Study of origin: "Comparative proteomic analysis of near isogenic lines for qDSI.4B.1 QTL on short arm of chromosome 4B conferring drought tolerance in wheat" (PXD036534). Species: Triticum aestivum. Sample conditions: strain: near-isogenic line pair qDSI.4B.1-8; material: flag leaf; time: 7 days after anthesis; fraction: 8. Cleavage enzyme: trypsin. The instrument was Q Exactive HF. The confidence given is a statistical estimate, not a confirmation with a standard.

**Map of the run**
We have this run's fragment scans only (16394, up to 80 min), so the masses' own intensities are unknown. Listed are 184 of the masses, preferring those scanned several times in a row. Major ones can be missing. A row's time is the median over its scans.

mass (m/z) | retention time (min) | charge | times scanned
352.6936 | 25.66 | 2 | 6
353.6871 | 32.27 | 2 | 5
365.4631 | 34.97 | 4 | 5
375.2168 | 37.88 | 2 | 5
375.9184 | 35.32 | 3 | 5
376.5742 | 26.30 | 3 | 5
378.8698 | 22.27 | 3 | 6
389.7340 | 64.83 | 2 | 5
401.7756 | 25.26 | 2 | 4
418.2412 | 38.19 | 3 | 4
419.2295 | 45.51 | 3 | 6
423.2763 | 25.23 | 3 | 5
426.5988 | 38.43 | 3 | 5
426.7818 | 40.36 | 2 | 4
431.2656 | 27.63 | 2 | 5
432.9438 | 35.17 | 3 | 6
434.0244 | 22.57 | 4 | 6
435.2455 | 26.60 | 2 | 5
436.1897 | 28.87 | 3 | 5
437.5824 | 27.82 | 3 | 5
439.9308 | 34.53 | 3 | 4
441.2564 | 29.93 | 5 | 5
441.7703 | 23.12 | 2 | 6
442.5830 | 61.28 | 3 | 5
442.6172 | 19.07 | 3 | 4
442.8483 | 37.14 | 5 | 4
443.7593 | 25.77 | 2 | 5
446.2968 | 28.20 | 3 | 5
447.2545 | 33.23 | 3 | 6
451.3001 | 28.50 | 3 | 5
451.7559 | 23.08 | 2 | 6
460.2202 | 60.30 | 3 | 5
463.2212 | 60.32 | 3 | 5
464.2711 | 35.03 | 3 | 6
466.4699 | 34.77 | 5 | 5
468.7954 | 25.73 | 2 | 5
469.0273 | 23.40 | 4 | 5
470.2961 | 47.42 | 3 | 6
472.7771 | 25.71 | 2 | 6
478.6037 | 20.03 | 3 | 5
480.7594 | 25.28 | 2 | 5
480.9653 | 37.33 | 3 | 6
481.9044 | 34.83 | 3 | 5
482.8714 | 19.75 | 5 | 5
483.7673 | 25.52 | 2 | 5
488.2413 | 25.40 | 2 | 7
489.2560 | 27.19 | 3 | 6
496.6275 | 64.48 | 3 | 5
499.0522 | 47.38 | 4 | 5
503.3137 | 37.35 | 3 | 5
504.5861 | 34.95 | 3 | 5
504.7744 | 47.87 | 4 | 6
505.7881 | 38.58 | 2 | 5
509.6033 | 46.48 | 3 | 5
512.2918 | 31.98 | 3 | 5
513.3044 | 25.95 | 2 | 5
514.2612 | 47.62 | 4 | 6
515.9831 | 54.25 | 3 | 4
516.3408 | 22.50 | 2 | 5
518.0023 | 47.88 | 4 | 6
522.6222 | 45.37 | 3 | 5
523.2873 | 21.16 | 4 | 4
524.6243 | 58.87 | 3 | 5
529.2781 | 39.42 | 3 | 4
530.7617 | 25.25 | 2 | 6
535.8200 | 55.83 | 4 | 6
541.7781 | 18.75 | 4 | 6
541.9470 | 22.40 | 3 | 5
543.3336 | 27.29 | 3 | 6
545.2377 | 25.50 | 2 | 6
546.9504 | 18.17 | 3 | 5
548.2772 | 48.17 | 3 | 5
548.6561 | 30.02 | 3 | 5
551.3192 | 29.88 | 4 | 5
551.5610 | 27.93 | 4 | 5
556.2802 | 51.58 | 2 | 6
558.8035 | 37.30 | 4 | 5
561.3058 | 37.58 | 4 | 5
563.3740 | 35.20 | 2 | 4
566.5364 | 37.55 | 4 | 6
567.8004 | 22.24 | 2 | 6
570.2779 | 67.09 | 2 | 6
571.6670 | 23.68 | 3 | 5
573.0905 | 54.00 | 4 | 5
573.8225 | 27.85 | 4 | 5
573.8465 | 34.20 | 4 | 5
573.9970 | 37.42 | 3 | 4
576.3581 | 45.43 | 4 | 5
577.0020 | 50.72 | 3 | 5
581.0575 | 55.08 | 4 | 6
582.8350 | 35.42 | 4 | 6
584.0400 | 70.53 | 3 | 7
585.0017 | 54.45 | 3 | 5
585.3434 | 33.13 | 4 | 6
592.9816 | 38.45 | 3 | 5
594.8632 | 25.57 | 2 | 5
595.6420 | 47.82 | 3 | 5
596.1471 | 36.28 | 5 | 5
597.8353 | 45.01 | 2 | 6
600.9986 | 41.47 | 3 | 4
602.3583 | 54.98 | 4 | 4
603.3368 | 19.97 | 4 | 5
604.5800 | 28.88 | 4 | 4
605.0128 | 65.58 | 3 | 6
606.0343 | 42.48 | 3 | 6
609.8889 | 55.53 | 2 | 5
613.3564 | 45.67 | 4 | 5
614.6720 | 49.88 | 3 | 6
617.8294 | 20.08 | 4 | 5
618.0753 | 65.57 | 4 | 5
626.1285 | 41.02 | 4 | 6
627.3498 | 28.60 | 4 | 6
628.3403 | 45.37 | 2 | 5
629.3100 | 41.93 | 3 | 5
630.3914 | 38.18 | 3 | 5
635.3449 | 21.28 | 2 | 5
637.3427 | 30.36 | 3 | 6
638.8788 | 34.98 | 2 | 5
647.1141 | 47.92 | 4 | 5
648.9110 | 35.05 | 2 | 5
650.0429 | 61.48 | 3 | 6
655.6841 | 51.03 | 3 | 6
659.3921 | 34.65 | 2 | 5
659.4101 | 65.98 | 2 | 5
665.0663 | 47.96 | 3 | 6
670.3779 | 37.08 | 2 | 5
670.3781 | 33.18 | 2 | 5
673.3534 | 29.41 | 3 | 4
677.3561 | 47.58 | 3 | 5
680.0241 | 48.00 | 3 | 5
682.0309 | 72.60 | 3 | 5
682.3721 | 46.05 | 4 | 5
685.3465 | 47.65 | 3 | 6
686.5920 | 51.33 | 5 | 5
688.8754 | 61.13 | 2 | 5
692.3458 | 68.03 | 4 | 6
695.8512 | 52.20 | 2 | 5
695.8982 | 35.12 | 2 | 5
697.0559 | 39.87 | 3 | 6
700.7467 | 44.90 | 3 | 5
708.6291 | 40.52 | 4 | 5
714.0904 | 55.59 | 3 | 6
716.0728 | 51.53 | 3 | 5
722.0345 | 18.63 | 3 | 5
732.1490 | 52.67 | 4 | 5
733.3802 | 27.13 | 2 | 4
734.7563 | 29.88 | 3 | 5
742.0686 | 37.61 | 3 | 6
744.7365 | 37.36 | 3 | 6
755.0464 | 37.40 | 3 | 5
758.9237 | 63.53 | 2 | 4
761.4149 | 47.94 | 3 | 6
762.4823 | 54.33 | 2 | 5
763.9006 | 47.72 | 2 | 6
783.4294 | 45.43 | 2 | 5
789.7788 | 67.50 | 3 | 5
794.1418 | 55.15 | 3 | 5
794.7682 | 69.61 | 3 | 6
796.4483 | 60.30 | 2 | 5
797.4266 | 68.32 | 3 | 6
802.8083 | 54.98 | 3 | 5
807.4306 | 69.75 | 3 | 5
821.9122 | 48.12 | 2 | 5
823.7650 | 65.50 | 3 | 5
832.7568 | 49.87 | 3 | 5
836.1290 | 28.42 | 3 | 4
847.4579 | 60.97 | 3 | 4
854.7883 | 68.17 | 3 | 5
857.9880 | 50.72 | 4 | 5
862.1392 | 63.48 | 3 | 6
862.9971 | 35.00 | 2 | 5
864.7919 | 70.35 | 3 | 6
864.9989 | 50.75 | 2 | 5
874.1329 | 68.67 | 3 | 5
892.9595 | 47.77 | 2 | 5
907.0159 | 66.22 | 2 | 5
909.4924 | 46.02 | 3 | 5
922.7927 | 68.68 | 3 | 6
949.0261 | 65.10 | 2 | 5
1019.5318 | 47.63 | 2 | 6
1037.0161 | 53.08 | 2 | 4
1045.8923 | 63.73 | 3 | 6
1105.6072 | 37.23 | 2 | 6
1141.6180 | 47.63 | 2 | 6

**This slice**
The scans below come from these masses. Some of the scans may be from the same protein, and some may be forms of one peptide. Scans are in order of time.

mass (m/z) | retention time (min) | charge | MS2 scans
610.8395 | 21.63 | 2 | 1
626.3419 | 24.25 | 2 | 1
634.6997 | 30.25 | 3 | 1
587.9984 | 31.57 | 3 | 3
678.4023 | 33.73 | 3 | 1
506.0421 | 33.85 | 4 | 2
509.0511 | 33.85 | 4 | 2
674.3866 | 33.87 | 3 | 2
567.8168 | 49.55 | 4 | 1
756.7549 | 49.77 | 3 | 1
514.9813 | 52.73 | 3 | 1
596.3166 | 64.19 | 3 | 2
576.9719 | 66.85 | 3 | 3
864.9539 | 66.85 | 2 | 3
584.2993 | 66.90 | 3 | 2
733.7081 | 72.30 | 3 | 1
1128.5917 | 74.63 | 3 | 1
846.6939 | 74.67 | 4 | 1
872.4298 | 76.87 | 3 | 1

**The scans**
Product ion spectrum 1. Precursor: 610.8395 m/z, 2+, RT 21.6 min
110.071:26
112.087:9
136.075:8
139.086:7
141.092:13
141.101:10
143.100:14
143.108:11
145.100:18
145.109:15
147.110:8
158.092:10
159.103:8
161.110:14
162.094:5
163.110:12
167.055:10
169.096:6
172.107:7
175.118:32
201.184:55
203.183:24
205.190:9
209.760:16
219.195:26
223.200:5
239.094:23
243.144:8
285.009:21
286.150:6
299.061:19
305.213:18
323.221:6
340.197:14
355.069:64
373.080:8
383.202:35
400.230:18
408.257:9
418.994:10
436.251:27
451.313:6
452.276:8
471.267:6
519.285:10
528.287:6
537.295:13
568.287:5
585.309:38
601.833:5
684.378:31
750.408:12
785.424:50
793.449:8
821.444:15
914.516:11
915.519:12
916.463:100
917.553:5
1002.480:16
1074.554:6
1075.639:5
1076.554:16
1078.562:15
Candidate: [+304.2054]-MTVGGAPAGR, very high, 99%
Fragment ions: 112.087 -> immonium R-17; 158.092 -> y(1)-17; 175.118 -> y(1); 286.150 -> y(3)-17; 305.213 -> tag ion; 383.202 -> y(4)-17; 400.230 -> y(4); 408.257 -> a(1); 436.251 -> b(1); 471.267 -> y(5); 519.285 -> b(2)-18; 528.287 -> y(6); 537.295 -> b(2); 568.287 -> y(7)-17; 585.309 -> y(7); 601.833 -> precursor-18^2+; 684.378 -> y(8); 750.408 -> b(5); 785.424 -> y(9); 793.449 -> a(6); 821.444 -> b(6)

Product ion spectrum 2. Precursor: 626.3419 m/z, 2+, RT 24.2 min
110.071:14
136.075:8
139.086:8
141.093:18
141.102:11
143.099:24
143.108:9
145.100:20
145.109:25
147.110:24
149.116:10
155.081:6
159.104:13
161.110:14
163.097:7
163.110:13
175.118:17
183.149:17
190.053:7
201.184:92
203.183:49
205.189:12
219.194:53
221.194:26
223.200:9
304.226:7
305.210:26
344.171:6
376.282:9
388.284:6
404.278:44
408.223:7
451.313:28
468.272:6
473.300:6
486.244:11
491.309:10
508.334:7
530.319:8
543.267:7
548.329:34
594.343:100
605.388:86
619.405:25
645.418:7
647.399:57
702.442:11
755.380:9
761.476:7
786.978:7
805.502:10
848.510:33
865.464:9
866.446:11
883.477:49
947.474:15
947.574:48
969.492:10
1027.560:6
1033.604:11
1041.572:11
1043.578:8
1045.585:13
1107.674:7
Candidate: [+42.0106]-M[+15.9949]FGRGPPK[+304.2054], very low, 35%
Fragment ions: 190.053 -> b(1); 305.210 -> tag ion; 451.313 -> y(1); 486.244 -> b(4)-64; 543.267 -> b(5)-64; 594.343 -> precursor-64^2+; 645.418 -> y(3); 702.442 -> y(4)

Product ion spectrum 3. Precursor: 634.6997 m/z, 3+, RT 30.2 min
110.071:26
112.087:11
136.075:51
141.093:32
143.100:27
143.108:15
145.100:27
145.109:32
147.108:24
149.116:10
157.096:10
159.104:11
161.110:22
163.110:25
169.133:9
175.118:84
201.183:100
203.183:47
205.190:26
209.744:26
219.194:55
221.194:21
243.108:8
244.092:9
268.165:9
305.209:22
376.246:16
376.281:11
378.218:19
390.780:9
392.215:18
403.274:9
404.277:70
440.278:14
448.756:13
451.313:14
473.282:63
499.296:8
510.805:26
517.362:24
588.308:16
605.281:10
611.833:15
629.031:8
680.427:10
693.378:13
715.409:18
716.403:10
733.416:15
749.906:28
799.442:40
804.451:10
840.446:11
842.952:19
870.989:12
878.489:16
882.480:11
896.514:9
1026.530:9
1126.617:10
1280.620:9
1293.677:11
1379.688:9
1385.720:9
Candidate: [+304.2054]-VLYSDK[+304.2054]DVQAR, very high, 99%
Fragment ions: 112.087 -> immonium R-17; 136.075 -> immonium Y; 175.118 -> y(1); 305.209 -> tag ion; 376.281 -> a(1); 404.277 -> b(1); 473.282 -> y(4); 510.805 -> y(6)^2+; 517.362 -> b(2); 588.308 -> y(5); 611.833 -> y(8)^2+; 629.031 -> precursor-17^3+; 680.427 -> b(3); 693.378 -> y(9)^2+; 715.409 -> b(7)^2+; 749.906 -> y(10)^2+; 882.480 -> b(5); 1385.720 -> y(9)

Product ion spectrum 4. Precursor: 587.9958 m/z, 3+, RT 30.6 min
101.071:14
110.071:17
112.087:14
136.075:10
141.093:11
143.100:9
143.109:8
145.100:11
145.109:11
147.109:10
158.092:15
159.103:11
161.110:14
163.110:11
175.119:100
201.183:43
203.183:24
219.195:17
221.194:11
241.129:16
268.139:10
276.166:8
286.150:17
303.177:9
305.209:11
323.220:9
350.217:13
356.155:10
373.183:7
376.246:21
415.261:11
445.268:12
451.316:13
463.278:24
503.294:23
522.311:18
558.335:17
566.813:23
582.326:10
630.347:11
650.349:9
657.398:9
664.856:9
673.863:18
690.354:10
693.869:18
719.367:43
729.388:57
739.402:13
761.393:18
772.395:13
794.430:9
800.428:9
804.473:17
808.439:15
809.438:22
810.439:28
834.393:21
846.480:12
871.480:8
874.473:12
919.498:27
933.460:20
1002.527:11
Candidate: [+304.2054]-ASPLRVDSESLQR, very high, 99%
Fragment ions: 101.071 -> immonium Q; 112.087 -> immonium R-17; 158.092 -> y(1)-17; 175.119 -> y(1); 286.150 -> y(2)-17; 303.177 -> y(2); 305.209 -> tag ion; 376.246 -> b(1); 415.261 -> b(5)^2+; 445.268 -> b(2)-18; 463.278 -> b(2); 503.294 -> y(4); 522.311 -> b(7)^2+; 582.326 -> precursor-17^3+; 630.347 -> b(9)^2+; 650.349 -> y(11)^2+; 664.856 -> b(10)-18^2+; 673.863 -> b(10)^2+; 693.869 -> y(12)^2+; 719.367 -> y(6); 794.430 -> b(12)^2+; 834.393 -> y(7); 933.460 -> y(8)

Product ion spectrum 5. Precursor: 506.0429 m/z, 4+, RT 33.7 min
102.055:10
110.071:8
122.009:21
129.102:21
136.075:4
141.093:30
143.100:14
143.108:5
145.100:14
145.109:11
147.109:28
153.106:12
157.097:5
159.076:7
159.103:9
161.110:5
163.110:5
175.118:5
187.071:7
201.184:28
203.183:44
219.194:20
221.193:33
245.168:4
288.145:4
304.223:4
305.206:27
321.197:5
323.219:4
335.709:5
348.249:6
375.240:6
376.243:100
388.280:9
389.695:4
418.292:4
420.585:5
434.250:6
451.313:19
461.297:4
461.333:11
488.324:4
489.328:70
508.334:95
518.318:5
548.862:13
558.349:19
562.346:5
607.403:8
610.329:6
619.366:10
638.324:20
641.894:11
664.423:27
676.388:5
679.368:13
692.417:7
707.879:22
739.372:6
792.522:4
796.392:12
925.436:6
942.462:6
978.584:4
Candidate: [+304.2054]-ALC[+45.9877]TGEK[+304.2054]GVGK[+304.2054], high, 90%
Fragment ions: 102.055 -> immonium E; 129.102 -> int(GV-28); 157.097 -> int(GV); 159.076 -> int(TG); 187.071 -> int(GE); 348.249 -> a(1); 376.243 -> b(1); 451.313 -> y(1); 461.333 -> a(2); 489.328 -> b(2); 508.334 -> y(2); 548.862 -> y(5)^2+; 562.346 -> int(EK[+304.2054]); 607.403 -> y(3); 610.329 -> a(3); 619.366 -> int(GEK[+304.2054]); 638.324 -> b(3); 641.894 -> y(7)^2+; 664.423 -> y(4); 676.388 -> int(GEK[+304.2054]G); 679.368 -> b(7)^2+; 692.417 -> y(8)^2+; 707.879 -> b(8)^2+; 739.372 -> b(4); 796.392 -> b(5); 925.436 -> b(6)

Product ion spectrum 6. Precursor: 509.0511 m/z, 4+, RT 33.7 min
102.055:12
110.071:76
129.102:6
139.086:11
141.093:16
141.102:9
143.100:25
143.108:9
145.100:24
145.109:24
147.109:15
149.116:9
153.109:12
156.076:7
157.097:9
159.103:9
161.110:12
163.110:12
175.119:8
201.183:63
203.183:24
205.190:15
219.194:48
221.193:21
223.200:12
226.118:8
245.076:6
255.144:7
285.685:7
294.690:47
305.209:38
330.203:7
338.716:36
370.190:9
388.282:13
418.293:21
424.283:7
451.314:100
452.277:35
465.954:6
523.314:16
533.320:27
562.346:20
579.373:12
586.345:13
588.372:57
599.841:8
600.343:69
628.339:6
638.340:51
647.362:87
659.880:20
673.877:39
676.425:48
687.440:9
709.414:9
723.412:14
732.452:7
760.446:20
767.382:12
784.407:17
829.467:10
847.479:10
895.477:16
Candidate: [+304.2054]-FADEK[+304.2054]FVHK[+304.2054], very high, 99%
Fragment ions: 102.055 -> immonium E; 110.071 -> immonium H; 294.690 -> y(2)^2+; 305.209 -> tag ion; 424.283 -> a(1); 451.314 -> y(1); 452.277 -> b(1); 465.954 -> y(6)^3+; 523.314 -> b(2); 588.372 -> y(2); 600.343 -> b(5)^2+; 638.340 -> b(3); 673.877 -> b(6)^2+; 687.440 -> y(3); 709.414 -> int(EK[+304.2054]F); 723.412 -> b(7)^2+; 767.382 -> b(4)
Likely co-fragmented peptide: [+304.2054]-LDNLSPQK[+304.2054]/3 at m/z 508.30, with 533.320 -> b(2); 579.373 -> y(2); 647.362 -> b(3); 676.425 -> y(3); 760.446 -> b(4); 847.479 -> b(5)

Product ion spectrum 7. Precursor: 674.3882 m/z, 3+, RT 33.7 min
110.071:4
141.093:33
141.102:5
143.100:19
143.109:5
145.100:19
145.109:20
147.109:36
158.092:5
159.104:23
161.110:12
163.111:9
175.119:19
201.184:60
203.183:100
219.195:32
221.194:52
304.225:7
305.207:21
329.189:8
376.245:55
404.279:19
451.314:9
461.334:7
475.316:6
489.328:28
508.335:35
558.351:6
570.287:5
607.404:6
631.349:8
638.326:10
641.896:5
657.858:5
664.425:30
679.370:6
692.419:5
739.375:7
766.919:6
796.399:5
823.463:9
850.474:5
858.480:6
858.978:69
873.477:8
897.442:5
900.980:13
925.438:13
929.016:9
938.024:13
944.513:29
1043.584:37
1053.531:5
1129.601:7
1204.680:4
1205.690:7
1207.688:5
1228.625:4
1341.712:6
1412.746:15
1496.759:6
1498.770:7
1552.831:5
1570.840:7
Same neutral mass as scan 5, at another charge and at about the same time. Recurring here: scan 5's b(6), b(7)^2+, y(1), y(2), y(3), y(4), y(7)^2+ and y(8)^2+.
Candidate: [+304.2054]-ALC[+45.9877]TGEK[+304.2054]GVGK[+304.2054], high, 90%
Fragment ions: 376.245 -> b(1); 451.314 -> y(1); 461.334 -> a(2); 489.328 -> b(2); 508.335 -> y(2); 607.404 -> y(3); 638.326 -> b(3); 641.896 -> y(7)^2+; 664.425 -> y(4); 679.370 -> b(7)^2+; 692.419 -> y(8)^2+; 739.375 -> b(4); 766.919 -> y(9)^2+; 796.399 -> b(5); 823.463 -> y(10)^2+; 897.442 -> a(6); 925.438 -> b(6); 1552.831 -> b(10)-18; 1570.840 -> b(10)

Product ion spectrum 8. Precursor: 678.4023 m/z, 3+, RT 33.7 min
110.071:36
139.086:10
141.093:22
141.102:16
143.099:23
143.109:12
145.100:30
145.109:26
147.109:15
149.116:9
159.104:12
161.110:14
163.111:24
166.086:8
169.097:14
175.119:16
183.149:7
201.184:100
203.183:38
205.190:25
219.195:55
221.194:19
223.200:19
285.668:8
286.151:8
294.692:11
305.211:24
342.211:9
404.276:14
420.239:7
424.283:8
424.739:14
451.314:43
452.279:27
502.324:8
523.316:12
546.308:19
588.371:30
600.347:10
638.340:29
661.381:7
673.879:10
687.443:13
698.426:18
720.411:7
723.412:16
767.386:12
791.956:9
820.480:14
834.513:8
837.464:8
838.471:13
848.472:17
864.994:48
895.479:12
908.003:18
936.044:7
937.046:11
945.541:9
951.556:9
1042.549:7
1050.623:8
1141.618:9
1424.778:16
Same neutral mass as scan 6, in a different charge state and at about the same time. The peaks in common include that scan's b(4), b(5)^2+, b(6)^2+, b(7)^2+, y(1), y(2), y(2)^2+ and y(3).
Candidate: [+304.2054]-FADEK[+304.2054]FVHK[+304.2054], very high, 99%
Fragment ions: 110.071 -> immonium H; 294.692 -> y(2)^2+; 305.211 -> tag ion; 424.283 -> a(1); 451.314 -> y(1); 452.279 -> b(1); 523.316 -> b(2); 588.371 -> y(2); 600.347 -> b(5)^2+; 638.340 -> b(3); 673.879 -> b(6)^2+; 687.443 -> y(3); 698.426 -> y(6)^2+; 723.412 -> b(7)^2+; 767.386 -> b(4); 791.956 -> b(8)^2+; 834.513 -> y(4)

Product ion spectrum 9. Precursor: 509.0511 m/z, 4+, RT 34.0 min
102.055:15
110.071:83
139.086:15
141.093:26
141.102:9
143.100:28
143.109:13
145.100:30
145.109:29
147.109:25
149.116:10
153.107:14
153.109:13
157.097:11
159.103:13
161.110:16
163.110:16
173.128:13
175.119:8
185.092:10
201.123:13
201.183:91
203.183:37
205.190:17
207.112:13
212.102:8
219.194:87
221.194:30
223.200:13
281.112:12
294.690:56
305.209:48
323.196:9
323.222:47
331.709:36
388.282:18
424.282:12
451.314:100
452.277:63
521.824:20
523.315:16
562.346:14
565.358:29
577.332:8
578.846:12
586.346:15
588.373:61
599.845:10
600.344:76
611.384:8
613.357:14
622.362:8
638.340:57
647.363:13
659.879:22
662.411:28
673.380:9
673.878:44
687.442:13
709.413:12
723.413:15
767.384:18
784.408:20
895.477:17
The same precursor as scan 6 and at about the same time. Recurring here: scan 6's b(4), b(5)^2+, b(6)^2+, b(7)^2+, y(1), y(2), y(2)^2+ and y(3).
Candidate: [+304.2054]-FADEK[+304.2054]FVHK[+304.2054], very high, 99%
Fragment ions: 102.055 -> immonium E; 110.071 -> immonium H; 294.690 -> y(2)^2+; 305.209 -> tag ion; 424.282 -> a(1); 451.314 -> y(1); 452.277 -> b(1); 523.315 -> b(2); 588.373 -> y(2); 600.344 -> b(5)^2+; 638.340 -> b(3); 673.878 -> b(6)^2+; 687.442 -> y(3); 709.413 -> int(EK[+304.2054]F); 723.413 -> b(7)^2+; 767.384 -> b(4)

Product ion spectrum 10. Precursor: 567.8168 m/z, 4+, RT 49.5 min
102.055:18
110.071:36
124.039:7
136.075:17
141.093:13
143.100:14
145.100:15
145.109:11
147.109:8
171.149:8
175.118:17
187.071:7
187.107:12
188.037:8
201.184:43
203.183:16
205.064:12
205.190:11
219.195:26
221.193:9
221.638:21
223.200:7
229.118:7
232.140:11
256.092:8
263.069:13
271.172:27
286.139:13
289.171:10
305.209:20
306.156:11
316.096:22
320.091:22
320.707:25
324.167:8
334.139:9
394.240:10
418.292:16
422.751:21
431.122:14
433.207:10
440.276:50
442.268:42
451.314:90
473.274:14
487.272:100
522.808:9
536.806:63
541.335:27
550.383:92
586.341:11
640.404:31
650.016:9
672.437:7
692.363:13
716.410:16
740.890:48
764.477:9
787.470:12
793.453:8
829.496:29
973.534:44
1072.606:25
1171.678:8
Candidate: [+304.2054]-HVVFGEVVEGM[+15.9949]DVVK[+304.2054], very high, 99%
Fragment ions: 102.055 -> immonium E; 110.071 -> immonium H; 187.071 -> int(GE); 205.064 -> int(GM[+15.9949]); 221.638 -> b(1)^2+; 229.118 -> int(EV); 263.069 -> int(M[+15.9949]D); 271.172 -> b(2)^2+; 286.139 -> int(GEV); 305.209 -> tag ion; 320.091 -> int(GM[+15.9949]D); 320.707 -> b(3)^2+; 334.139 -> int(FGE); 394.240 -> b(4)^2+; 422.751 -> b(5)^2+; 433.207 -> int(VFGE); 442.268 -> b(1); 451.314 -> y(1); 487.272 -> b(6)^2+; 536.806 -> b(7)^2+; 541.335 -> b(2); 550.383 -> y(2); 586.341 -> b(8)^2+; 640.404 -> b(3); 764.477 -> y(4); 787.470 -> b(4); 973.534 -> b(6); 1072.606 -> b(7); 1171.678 -> b(8)

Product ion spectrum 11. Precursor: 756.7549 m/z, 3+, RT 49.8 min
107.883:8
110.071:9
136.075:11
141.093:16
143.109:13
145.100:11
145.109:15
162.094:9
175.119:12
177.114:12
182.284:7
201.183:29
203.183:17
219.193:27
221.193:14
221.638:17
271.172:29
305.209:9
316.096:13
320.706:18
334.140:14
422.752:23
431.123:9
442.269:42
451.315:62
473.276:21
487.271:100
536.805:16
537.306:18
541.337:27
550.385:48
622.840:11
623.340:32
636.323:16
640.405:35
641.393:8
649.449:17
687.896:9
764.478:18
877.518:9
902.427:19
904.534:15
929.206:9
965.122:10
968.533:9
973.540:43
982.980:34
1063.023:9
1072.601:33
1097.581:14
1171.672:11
Same neutral mass as scan 10, in a different charge state and at about the same time. Shared peaks include scan 10's b(6), b(6)^2+, b(7), b(7)^2+, b(8), y(1), y(2) and y(4).
Candidate: [+304.2054]-HVVFGEVVEGM[+15.9949]DVVK[+304.2054], very high, 99%
Fragment ions: 110.071 -> immonium H; 221.638 -> b(1)^2+; 271.172 -> b(2)^2+; 305.209 -> tag ion; 320.706 -> b(3)^2+; 334.140 -> int(FGE); 422.752 -> b(5)^2+; 442.269 -> b(1); 451.315 -> y(1); 487.271 -> b(6)^2+; 536.805 -> b(7)^2+; 537.306 -> b(7)^2+ 13C; 541.337 -> b(2); 550.385 -> y(2); 640.405 -> b(3); 649.449 -> y(3); 764.478 -> y(4); 904.534 -> y(6)-64; 968.533 -> y(6); 973.540 -> b(6); 1072.601 -> b(7); 1097.581 -> y(7); 1171.672 -> b(8)

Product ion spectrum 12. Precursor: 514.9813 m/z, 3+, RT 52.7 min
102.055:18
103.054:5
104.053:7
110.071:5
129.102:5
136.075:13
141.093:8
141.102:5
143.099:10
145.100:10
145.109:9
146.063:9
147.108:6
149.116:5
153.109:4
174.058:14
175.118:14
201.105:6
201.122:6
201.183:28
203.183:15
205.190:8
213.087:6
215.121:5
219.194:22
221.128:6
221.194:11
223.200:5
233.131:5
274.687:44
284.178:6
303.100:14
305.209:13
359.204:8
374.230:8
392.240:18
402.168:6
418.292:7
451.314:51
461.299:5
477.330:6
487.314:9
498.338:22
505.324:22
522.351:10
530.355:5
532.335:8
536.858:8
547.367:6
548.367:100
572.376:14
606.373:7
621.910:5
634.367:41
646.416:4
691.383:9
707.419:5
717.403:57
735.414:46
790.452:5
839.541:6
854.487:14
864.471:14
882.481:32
Candidate: [+304.2054]-SLETFIPK[+304.2054], very high, 99%
Fragment ions: 102.055 -> immonium E; 274.687 -> y(2)^2+; 305.209 -> tag ion; 392.240 -> b(1); 451.314 -> y(1); 477.330 -> a(2); 487.314 -> b(2)-18; 505.324 -> b(2); 530.355 -> y(2)-18; 548.367 -> y(2); 606.373 -> a(3); 634.367 -> b(3); 707.419 -> a(4); 717.403 -> b(4)-18; 735.414 -> b(4); 854.487 -> a(5); 864.471 -> b(5)-18; 882.481 -> b(5)

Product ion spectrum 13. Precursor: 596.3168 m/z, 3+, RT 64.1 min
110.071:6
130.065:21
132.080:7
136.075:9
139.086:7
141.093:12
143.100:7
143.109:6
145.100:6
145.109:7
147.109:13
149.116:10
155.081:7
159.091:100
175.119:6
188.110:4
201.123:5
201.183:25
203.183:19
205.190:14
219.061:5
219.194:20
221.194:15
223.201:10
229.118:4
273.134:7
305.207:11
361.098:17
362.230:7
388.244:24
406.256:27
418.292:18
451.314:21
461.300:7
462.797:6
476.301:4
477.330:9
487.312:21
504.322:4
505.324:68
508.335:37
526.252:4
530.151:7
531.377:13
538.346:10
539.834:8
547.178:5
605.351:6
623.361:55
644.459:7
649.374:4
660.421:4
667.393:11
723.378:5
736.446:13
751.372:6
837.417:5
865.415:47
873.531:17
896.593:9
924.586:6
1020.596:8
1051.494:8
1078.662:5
Candidate: [+304.2054]-TVPC[+45.9877]NWLDGK[+304.2054], very high, 99%
Fragment ions: 159.091 -> immonium W; 201.123 -> int(LD-28); 229.118 -> int(LD); 305.207 -> tag ion; 361.098 -> int(PC[+45.9877]N); 406.256 -> b(1); 451.314 -> y(1); 477.330 -> a(2); 487.312 -> b(2)-18; 505.324 -> b(2); 508.335 -> y(2); 547.178 -> int(PC[+45.9877]NW); 605.351 -> y(3)-18; 623.361 -> y(3); 723.378 -> a(4); 736.446 -> y(4); 751.372 -> b(4); 837.417 -> a(5); 865.415 -> b(5); 1051.494 -> b(6)

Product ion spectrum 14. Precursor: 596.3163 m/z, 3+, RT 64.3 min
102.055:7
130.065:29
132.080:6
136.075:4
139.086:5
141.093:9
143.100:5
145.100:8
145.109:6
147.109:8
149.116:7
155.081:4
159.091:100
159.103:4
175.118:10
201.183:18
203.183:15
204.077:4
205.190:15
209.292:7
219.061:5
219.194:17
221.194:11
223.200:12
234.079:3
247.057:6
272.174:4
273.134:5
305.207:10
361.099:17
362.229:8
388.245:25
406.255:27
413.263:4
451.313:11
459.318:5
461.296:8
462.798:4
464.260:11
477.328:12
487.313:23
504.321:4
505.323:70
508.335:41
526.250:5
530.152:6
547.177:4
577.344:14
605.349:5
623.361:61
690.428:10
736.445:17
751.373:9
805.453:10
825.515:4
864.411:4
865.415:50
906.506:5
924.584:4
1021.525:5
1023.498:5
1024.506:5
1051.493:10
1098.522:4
The same precursor as scan 13 and at about the same time. Recurring here: scan 13's b(2), b(4), b(5), b(6), y(1), y(2), y(3) and y(4).
Candidate: [+304.2054]-TVPC[+45.9877]NWLDGK[+304.2054], very high, 99%
Fragment ions: 159.091 -> immonium W; 219.061 -> int(PC[+45.9877]-28); 247.057 -> int(PC[+45.9877]); 305.207 -> tag ion; 361.099 -> int(PC[+45.9877]N); 406.255 -> b(1); 451.313 -> y(1); 477.328 -> a(2); 487.313 -> b(2)-18; 505.323 -> b(2); 508.335 -> y(2); 547.177 -> int(PC[+45.9877]NW); 605.349 -> y(3)-18; 623.361 -> y(3); 736.445 -> y(4); 751.373 -> b(4); 865.415 -> b(5); 1023.498 -> a(6); 1024.506 -> a(6) 13C; 1051.493 -> b(6)

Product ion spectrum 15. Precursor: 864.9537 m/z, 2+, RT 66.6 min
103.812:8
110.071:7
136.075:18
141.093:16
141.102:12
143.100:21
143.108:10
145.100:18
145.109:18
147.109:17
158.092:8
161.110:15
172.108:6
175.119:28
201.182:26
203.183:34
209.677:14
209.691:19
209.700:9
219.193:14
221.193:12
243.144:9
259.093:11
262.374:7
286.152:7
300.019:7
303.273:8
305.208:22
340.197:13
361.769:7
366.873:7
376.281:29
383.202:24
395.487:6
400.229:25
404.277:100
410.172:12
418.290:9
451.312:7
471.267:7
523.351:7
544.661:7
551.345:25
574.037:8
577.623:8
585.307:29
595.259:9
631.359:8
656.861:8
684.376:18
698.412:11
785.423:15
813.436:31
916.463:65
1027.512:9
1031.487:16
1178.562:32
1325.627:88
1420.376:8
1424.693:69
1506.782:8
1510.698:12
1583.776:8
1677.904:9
Compared with scan 1, this peptide measures about 508.23 Da heavier. Recurring here: scan 1's y(1), y(4), y(5), y(7), y(8) and y(9).
Candidate: [+304.2054]-VFFDMTVGGAPAGR, very high, 99%
Fragment ions: 158.092 -> y(1)-17; 175.119 -> y(1); 286.152 -> y(3)-17; 376.281 -> a(1); 383.202 -> y(4)-17; 400.229 -> y(4); 404.277 -> b(1); 410.172 -> int(FFD); 471.267 -> y(5); 523.351 -> a(2); 551.345 -> b(2); 585.307 -> y(7); 684.376 -> y(8); 698.412 -> b(3); 785.423 -> y(9); 813.436 -> b(4); 916.463 -> y(10); 1027.512 -> b(6)-18; 1031.487 -> y(11); 1178.562 -> y(12); 1325.627 -> y(13)

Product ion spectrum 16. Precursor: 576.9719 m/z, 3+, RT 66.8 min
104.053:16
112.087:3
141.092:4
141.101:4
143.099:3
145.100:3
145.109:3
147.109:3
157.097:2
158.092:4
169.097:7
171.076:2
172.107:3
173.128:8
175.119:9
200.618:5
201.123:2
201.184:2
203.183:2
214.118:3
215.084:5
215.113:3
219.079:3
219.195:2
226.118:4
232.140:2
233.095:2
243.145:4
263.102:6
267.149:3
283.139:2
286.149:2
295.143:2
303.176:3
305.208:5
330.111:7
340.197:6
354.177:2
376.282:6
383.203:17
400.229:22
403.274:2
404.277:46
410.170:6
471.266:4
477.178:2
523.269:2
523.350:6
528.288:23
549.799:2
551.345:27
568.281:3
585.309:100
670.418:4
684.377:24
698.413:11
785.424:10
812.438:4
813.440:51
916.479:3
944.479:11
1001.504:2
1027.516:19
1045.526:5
The same neutral mass as scan 15, in a different charge state and at about the same time. The peaks in common include scan 15's b(3), b(4), y(1), y(4), y(5), y(7), y(8) and y(9).
Candidate: [+304.2054]-VFFDMTVGGAPAGR, very high, 99%
Fragment ions: 104.053 -> immonium M; 112.087 -> immonium R-17; 141.101 -> int(AP-28); 157.097 -> int(VG); 158.092 -> y(1)-17; 169.097 -> int(AP); 173.128 -> int(TV-28); 175.119 -> y(1); 200.618 -> y(4)^2+; 201.123 -> int(TV); 214.118 -> int(VGG); 215.084 -> int(MT-18); 215.113 -> y(2)-17; 226.118 -> int(GAP); 232.140 -> y(2); 233.095 -> int(MT); 263.102 -> int(FD); 267.149 -> int(FF-28); 283.139 -> int(GGAP); 286.149 -> y(3)-17; 295.143 -> int(FF); 303.176 -> y(3); 376.282 -> a(1); 383.203 -> y(4)-17; 400.229 -> y(4); 404.277 -> b(1); 410.170 -> int(FFD); 471.266 -> y(5); 523.350 -> a(2); 528.288 -> y(6); 551.345 -> b(2); 568.281 -> y(7)-17; 585.309 -> y(7); 670.418 -> a(3); 684.377 -> y(8); 698.413 -> b(3); 785.424 -> y(9); 813.440 -> b(4); 944.479 -> b(5); 1027.516 -> b(6)-18; 1045.526 -> b(6)

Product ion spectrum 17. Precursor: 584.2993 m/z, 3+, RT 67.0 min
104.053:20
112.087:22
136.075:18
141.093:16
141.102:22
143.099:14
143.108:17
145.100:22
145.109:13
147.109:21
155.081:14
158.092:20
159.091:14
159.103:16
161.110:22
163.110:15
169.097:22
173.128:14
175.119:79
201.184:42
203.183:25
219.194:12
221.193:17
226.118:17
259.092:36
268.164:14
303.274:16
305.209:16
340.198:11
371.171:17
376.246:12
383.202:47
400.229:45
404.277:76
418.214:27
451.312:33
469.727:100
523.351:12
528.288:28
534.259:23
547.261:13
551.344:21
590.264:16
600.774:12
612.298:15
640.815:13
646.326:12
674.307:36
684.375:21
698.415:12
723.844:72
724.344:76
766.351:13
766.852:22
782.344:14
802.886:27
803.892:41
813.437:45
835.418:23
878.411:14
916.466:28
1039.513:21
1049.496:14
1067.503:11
Relative to scan 16, this peptide measures about 21.98 Da heavier. Shared peaks include scan 16's b(1), b(2), b(3), y(1), y(4), y(6) and y(8). Shifted by that mass: scan 16's b(4) to 835.418, b(6) to 1067.503.
Candidate: [+304.2054]-VFFDMTVGGAPAGR and a sodium ion in place of a proton (+21.982 Da), position not fixed by the fragments, high, 90%
Fragment ions: 104.053 -> immonium M; 112.087 -> immonium R-17; 158.092 -> y(1)-17; 175.119 -> y(1); 226.118 -> int(GAP); 305.209 -> tag ion; 383.202 -> y(4)-17; 400.229 -> y(4); 404.277 -> b(1); 523.351 -> a(2); 528.288 -> y(6); 551.344 -> b(2); 600.774 -> y(12)^2+; 674.307 -> y(13)^2+; 684.375 -> y(8); 698.415 -> b(3); 835.418 -> b(4); 916.466 -> y(10); 1039.513 -> a(6); 1049.496 -> b(6)-18; 1067.503 -> b(6)

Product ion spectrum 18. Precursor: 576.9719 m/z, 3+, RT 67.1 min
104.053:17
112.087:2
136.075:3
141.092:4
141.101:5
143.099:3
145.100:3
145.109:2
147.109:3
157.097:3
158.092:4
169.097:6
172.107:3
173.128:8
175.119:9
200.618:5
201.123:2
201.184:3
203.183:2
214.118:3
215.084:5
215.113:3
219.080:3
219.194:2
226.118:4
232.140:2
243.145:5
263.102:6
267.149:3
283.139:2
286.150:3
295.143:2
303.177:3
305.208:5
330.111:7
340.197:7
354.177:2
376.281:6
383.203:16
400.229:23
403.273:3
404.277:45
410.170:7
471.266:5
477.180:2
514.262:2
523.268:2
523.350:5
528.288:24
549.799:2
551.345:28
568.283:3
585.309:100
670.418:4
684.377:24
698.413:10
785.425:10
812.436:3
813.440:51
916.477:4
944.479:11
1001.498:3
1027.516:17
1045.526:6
The same precursor as scan 16 and at about the same time. Recurring here: scan 16's y(3), y(4), y(4)^2+, y(5), y(6), y(7), y(8) and y(9).
Candidate: [+304.2054]-VFFDMTVGGAPAGR, very high, 99%
Fragment ions: 104.053 -> immonium M; 112.087 -> immonium R-17; 141.101 -> int(AP-28); 157.097 -> int(VG); 158.092 -> y(1)-17; 169.097 -> int(AP); 173.128 -> int(TV-28); 175.119 -> y(1); 200.618 -> y(4)^2+; 201.123 -> int(TV); 214.118 -> int(VGG); 215.113 -> y(2)-17; 226.118 -> int(GAP); 232.140 -> y(2); 263.102 -> int(FD); 267.149 -> int(FF-28); 283.139 -> int(GGAP); 286.150 -> y(3)-17; 295.143 -> int(FF); 303.177 -> y(3); 376.281 -> a(1); 383.203 -> y(4)-17; 400.229 -> y(4); 404.277 -> b(1); 410.170 -> int(FFD); 471.266 -> y(5); 523.350 -> a(2); 528.288 -> y(6); 551.345 -> b(2); 568.283 -> y(7)-17; 585.309 -> y(7); 670.418 -> a(3); 684.377 -> y(8); 698.413 -> b(3); 785.425 -> y(9); 813.440 -> b(4); 944.479 -> b(5); 1027.516 -> b(6)-18; 1045.526 -> b(6)

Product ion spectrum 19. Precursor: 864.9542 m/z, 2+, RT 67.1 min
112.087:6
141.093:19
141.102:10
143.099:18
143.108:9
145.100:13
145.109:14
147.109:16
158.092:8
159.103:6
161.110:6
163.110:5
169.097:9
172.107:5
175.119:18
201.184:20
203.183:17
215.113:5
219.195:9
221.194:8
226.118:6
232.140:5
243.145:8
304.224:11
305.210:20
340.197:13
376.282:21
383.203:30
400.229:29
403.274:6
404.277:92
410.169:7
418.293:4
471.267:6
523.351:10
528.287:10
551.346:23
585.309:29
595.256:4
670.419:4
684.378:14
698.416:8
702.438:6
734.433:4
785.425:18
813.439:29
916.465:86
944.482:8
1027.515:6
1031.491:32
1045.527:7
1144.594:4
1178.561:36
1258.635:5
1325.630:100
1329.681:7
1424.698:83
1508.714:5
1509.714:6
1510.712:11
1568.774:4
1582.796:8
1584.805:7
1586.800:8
Same neutral mass as scan 16, in a different charge state and at about the same time. The peaks in common include scan 16's y(1), y(2), y(4), y(5), y(6), y(7), y(8) and y(9).
Candidate: [+304.2054]-VFFDMTVGGAPAGR, very high, 99%
Fragment ions: 112.087 -> immonium R-17; 141.102 -> int(AP-28); 158.092 -> y(1)-17; 169.097 -> int(AP); 175.119 -> y(1); 215.113 -> y(2)-17; 226.118 -> int(GAP); 232.140 -> y(2); 305.210 -> tag ion; 376.282 -> a(1); 383.203 -> y(4)-17; 400.229 -> y(4); 404.277 -> b(1); 410.169 -> int(FFD); 471.267 -> y(5); 523.351 -> a(2); 528.287 -> y(6); 551.346 -> b(2); 585.309 -> y(7); 670.419 -> a(3); 684.378 -> y(8); 698.416 -> b(3); 785.425 -> y(9); 813.439 -> b(4); 916.465 -> y(10); 944.482 -> b(5); 1027.515 -> b(6)-18; 1031.491 -> y(11); 1045.527 -> b(6); 1144.594 -> b(7); 1178.561 -> y(12); 1258.635 -> b(9); 1325.630 -> y(13); 1329.681 -> b(10)

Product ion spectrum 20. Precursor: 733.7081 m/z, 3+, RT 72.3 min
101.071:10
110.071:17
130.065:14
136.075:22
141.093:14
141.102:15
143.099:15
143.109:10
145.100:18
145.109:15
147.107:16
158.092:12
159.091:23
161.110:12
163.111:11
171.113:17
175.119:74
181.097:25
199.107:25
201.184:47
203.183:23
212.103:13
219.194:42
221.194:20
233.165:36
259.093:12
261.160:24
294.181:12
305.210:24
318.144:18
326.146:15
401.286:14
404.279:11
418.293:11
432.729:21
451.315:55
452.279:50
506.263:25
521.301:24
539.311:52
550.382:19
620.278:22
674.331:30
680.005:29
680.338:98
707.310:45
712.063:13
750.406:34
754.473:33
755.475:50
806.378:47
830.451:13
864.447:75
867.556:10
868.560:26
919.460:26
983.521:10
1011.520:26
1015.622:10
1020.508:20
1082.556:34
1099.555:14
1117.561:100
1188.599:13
Candidate: [+304.2054]-FSPNNFAPTIVSGSWDR, very high, 99%
Fragment ions: 158.092 -> y(1)-17; 159.091 -> immonium W; 171.113 -> int(PT-28); 175.119 -> y(1); 181.097 -> int(PT-18); 199.107 -> int(PT); 212.103 -> int(PN); 305.210 -> tag ion; 326.146 -> int(PNN); 452.279 -> b(1); 521.301 -> b(2)-18; 539.311 -> b(2); 620.278 -> y(5); 707.310 -> y(6); 750.406 -> b(4); 806.378 -> y(7); 864.447 -> b(5); 919.460 -> y(8); 983.521 -> a(6); 1011.520 -> b(6); 1020.508 -> y(9); 1082.556 -> b(7); 1099.555 -> y(10)-18; 1117.561 -> y(10); 1188.599 -> y(11)

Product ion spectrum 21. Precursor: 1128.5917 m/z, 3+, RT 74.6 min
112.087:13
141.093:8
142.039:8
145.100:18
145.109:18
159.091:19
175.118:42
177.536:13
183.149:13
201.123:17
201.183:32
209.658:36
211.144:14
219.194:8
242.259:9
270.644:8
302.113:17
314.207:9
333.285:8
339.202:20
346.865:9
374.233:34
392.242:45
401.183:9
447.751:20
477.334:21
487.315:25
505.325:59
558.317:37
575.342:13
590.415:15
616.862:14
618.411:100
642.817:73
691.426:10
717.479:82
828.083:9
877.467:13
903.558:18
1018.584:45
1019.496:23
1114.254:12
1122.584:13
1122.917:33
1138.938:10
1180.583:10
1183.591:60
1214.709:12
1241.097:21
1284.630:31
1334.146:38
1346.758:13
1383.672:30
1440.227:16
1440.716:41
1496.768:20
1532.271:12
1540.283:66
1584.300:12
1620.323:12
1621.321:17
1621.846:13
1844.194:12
Candidate: [+304.2054]-SLLVWDLTNPIQATQDSSSEYGVPFRR, high, 90%
Fragment ions: 112.087 -> immonium R-17; 159.091 -> immonium W; 175.118 -> y(1); 183.149 -> int(PI-28); 211.144 -> int(PI); 302.113 -> int(WD); 339.202 -> int(PIQ); 392.242 -> b(1); 401.183 -> int(VWD); 447.751 -> y(7)^2+; 477.334 -> a(2); 487.315 -> b(2)-18; 505.325 -> b(2); 558.317 -> y(4)-17; 575.342 -> y(4); 590.415 -> a(3); 618.411 -> b(3); 642.817 -> y(11)^2+; 717.479 -> b(4); 877.467 -> y(7)-17; 903.558 -> b(5); 1018.584 -> b(6); 1019.496 -> y(18)^2+; 1122.584 -> precursor-18^3+; 1122.917 -> precursor-17^3+; 1180.583 -> y(10)-17; 1183.591 -> y(21)^2+; 1214.709 -> b(8)-18; 1241.097 -> y(22)^2+; 1284.630 -> y(11); 1334.146 -> y(23)^2+; 1346.758 -> b(9); 1383.672 -> y(24)^2+; 1440.227 -> y(25)^2+; 1496.768 -> y(26)^2+

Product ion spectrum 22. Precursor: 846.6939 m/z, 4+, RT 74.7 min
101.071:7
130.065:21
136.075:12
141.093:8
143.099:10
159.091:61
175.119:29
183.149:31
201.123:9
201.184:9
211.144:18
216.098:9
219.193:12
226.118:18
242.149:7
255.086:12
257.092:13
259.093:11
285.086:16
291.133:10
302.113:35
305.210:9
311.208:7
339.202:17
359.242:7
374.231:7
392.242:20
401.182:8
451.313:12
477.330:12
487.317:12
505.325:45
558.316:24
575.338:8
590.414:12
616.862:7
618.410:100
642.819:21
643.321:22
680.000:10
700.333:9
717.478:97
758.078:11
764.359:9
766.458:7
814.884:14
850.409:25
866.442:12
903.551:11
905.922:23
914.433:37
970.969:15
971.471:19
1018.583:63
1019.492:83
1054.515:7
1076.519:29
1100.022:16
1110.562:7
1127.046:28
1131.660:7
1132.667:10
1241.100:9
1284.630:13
The same neutral mass as scan 21, at another charge and at about the same time. Shared peaks include scan 21's b(5), b(6), y(1), y(4), y(11), y(11)^2+, y(18)^2+ and y(22)^2+.
Candidate: [+304.2054]-SLLVWDLTNPIQATQDSSSEYGVPFRR, very high, 99%
Fragment ions: 101.071 -> immonium Q; 136.075 -> immonium Y; 159.091 -> immonium W; 175.119 -> y(1); 183.149 -> int(PI-28); 211.144 -> int(PI); 216.098 -> int(TN); 242.149 -> int(IQ); 302.113 -> int(WD); 305.210 -> tag ion; 339.202 -> int(PIQ); 392.242 -> b(1); 401.182 -> int(VWD); 477.330 -> a(2); 487.317 -> b(2)-18; 505.325 -> b(2); 558.316 -> y(4)-17; 575.338 -> y(4); 590.414 -> a(3); 618.410 -> b(3); 642.819 -> y(11)^2+; 643.321 -> y(11)^2+ 13C; 680.000 -> y(18)^3+; 700.333 -> y(12)^2+; 717.478 -> b(4); 764.359 -> y(13)^2+; 814.884 -> y(14)^2+; 850.409 -> y(15)^2+; 903.551 -> b(5); 905.922 -> y(16)-17^2+; 914.433 -> y(16)^2+; 970.969 -> y(17)^2+; 971.471 -> y(17)^2+ 13C; 1018.583 -> b(6); 1019.492 -> y(18)^2+; 1076.519 -> y(19)^2+; 1110.562 -> y(9); 1127.046 -> y(20)^2+; 1131.660 -> b(7); 1132.667 -> b(7) 13C; 1241.100 -> y(22)^2+; 1284.630 -> y(11)

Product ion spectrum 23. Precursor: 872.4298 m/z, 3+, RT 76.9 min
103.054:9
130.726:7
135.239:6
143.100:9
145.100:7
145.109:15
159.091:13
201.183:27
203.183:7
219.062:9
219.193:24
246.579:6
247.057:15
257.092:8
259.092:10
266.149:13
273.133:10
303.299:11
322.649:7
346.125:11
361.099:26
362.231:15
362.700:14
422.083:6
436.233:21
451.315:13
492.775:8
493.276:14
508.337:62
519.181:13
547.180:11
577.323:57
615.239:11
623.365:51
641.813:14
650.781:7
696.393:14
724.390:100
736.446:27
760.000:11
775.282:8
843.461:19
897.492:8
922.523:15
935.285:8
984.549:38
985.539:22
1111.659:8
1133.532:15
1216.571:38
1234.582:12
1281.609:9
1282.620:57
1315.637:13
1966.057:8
Compared with scan 13, the neutral mass is about 828.34 Da heavier. The peaks in common include that scan's y(1), y(2), y(3) and y(4). Moved by the same mass: scan 13's b(1) to 1234.582 (b(8) here).
Candidate: [+304.2054]-GSQFFIC[+45.9877]TVPC[+45.9877]NWLDGK[+304.2054], very high, 99%
Fragment ions: 159.091 -> immonium W; 219.062 -> int(PC[+45.9877]-28); 247.057 -> int(PC[+45.9877]); 346.125 -> int(VPC[+45.9877]); 361.099 -> int(PC[+45.9877]N); 362.231 -> b(1); 451.315 -> y(1); 508.337 -> y(2); 547.180 -> int(PC[+45.9877]NW); 577.323 -> b(3); 623.365 -> y(3); 641.813 -> y(8)^2+; 696.393 -> a(4); 724.390 -> b(4); 736.446 -> y(4); 775.282 -> int(PC[+45.9877]NWLD); 922.523 -> y(5); 984.549 -> b(6); 1133.532 -> b(7); 1216.571 -> b(8)-18; 1234.582 -> b(8); 1282.620 -> y(8); 1315.637 -> b(9)-18

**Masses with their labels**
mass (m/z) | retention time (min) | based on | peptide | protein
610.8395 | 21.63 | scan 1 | [+304.2054]-MTVGGAPAGR | Peptidyl-prolyl cis-trans isomerase (Q93W25)
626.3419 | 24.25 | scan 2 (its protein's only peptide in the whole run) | [+42.0106]-M[+15.9949]FGRGPPK[+304.2054] (only a guess) | Uncharacterized protein (A0A9R1HM47), if the peptide is right (rests on one peptide)
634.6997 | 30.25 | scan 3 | [+304.2054]-VLYSDK[+304.2054]DVQAR | Ureidoglycolate hydrolase (A0A3B6MLC5)
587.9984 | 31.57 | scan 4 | [+304.2054]-ASPLRVDSESLQR | Ureidoglycolate hydrolase (A0A3B6MLC5)
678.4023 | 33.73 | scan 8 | [+304.2054]-FADEK[+304.2054]FVHK[+304.2054] | Peptidyl-prolyl cis-trans isomerase (Q93W25)
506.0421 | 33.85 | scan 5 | [+304.2054]-ALC[+45.9877]TGEK[+304.2054]GVGK[+304.2054] | Peptidyl-prolyl cis-trans isomerase (Q93W25)
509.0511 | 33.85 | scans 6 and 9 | [+304.2054]-FADEK[+304.2054]FVHK[+304.2054] | Peptidyl-prolyl cis-trans isomerase (Q93W25)
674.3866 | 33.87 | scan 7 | [+304.2054]-ALC[+45.9877]TGEK[+304.2054]GVGK[+304.2054] | Peptidyl-prolyl cis-trans isomerase (Q93W25)
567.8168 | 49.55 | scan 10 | [+304.2054]-HVVFGEVVEGM[+15.9949]DVVK[+304.2054] | Peptidyl-prolyl cis-trans isomerase (Q93W25)
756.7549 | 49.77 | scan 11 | [+304.2054]-HVVFGEVVEGM[+15.9949]DVVK[+304.2054] | Peptidyl-prolyl cis-trans isomerase (Q93W25)
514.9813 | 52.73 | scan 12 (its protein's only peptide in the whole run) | [+304.2054]-SLETFIPK[+304.2054] | Eukaryotic translation initiation factor 3 subunit J (A0A9R1F5Y4) (rests on one peptide)
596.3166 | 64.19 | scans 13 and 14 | [+304.2054]-TVPC[+45.9877]NWLDGK[+304.2054] | Peptidyl-prolyl cis-trans isomerase (Q93W25)
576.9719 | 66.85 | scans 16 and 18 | [+304.2054]-VFFDMTVGGAPAGR | Peptidyl-prolyl cis-trans isomerase (Q93W25)
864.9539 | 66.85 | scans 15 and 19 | [+304.2054]-VFFDMTVGGAPAGR | Peptidyl-prolyl cis-trans isomerase (Q93W25)
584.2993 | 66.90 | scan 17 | [+304.2054]-VFFDMTVGGAPAGR, carrying a sodium ion in place of a proton (+21.982 Da) at an undetermined site | Peptidyl-prolyl cis-trans isomerase (Q93W25)
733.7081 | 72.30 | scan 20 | [+304.2054]-FSPNNFAPTIVSGSWDR | Guanine nucleotide-binding protein subunit beta-like protein A (A0A9R1FI40)
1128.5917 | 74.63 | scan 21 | [+304.2054]-SLLVWDLTNPIQATQDSSSEYGVPFRR | Guanine nucleotide-binding protein subunit beta-like protein A (A0A9R1FI40)
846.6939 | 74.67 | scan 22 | [+304.2054]-SLLVWDLTNPIQATQDSSSEYGVPFRR | Guanine nucleotide-binding protein subunit beta-like protein A (A0A9R1FI40)
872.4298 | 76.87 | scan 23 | [+304.2054]-GSQFFIC[+45.9877]TVPC[+45.9877]NWLDGK[+304.2054] | Peptidyl-prolyl cis-trans isomerase (Q93W25)

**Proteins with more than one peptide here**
- Scans 1, 5, 6, 7, 8, 9, 10, 11, 13, 14, 15, 16, 17, 18, 19 and 23: 7 peptides of Peptidyl-prolyl cis-trans isomerase (LOC123131889, Q93W25). These scans cover residues 6-19, 38-48, 90-98 and 116-147 of its 171 residues.
- Scans 3 and 4: 2 peptides of Ureidoglycolate hydrolase (LOC123119505, A0A3B6MLC5). These scans cover residues 47-59 and 78-88 of its 465 residues.
- Scans 20, 21 and 22: 2 peptides of Guanine nucleotide-binding protein subunit beta-like protein A (CFC21_040720, A0A9R1FI40). These scans cover residues 42-68 and 171-187 of its 332 residues.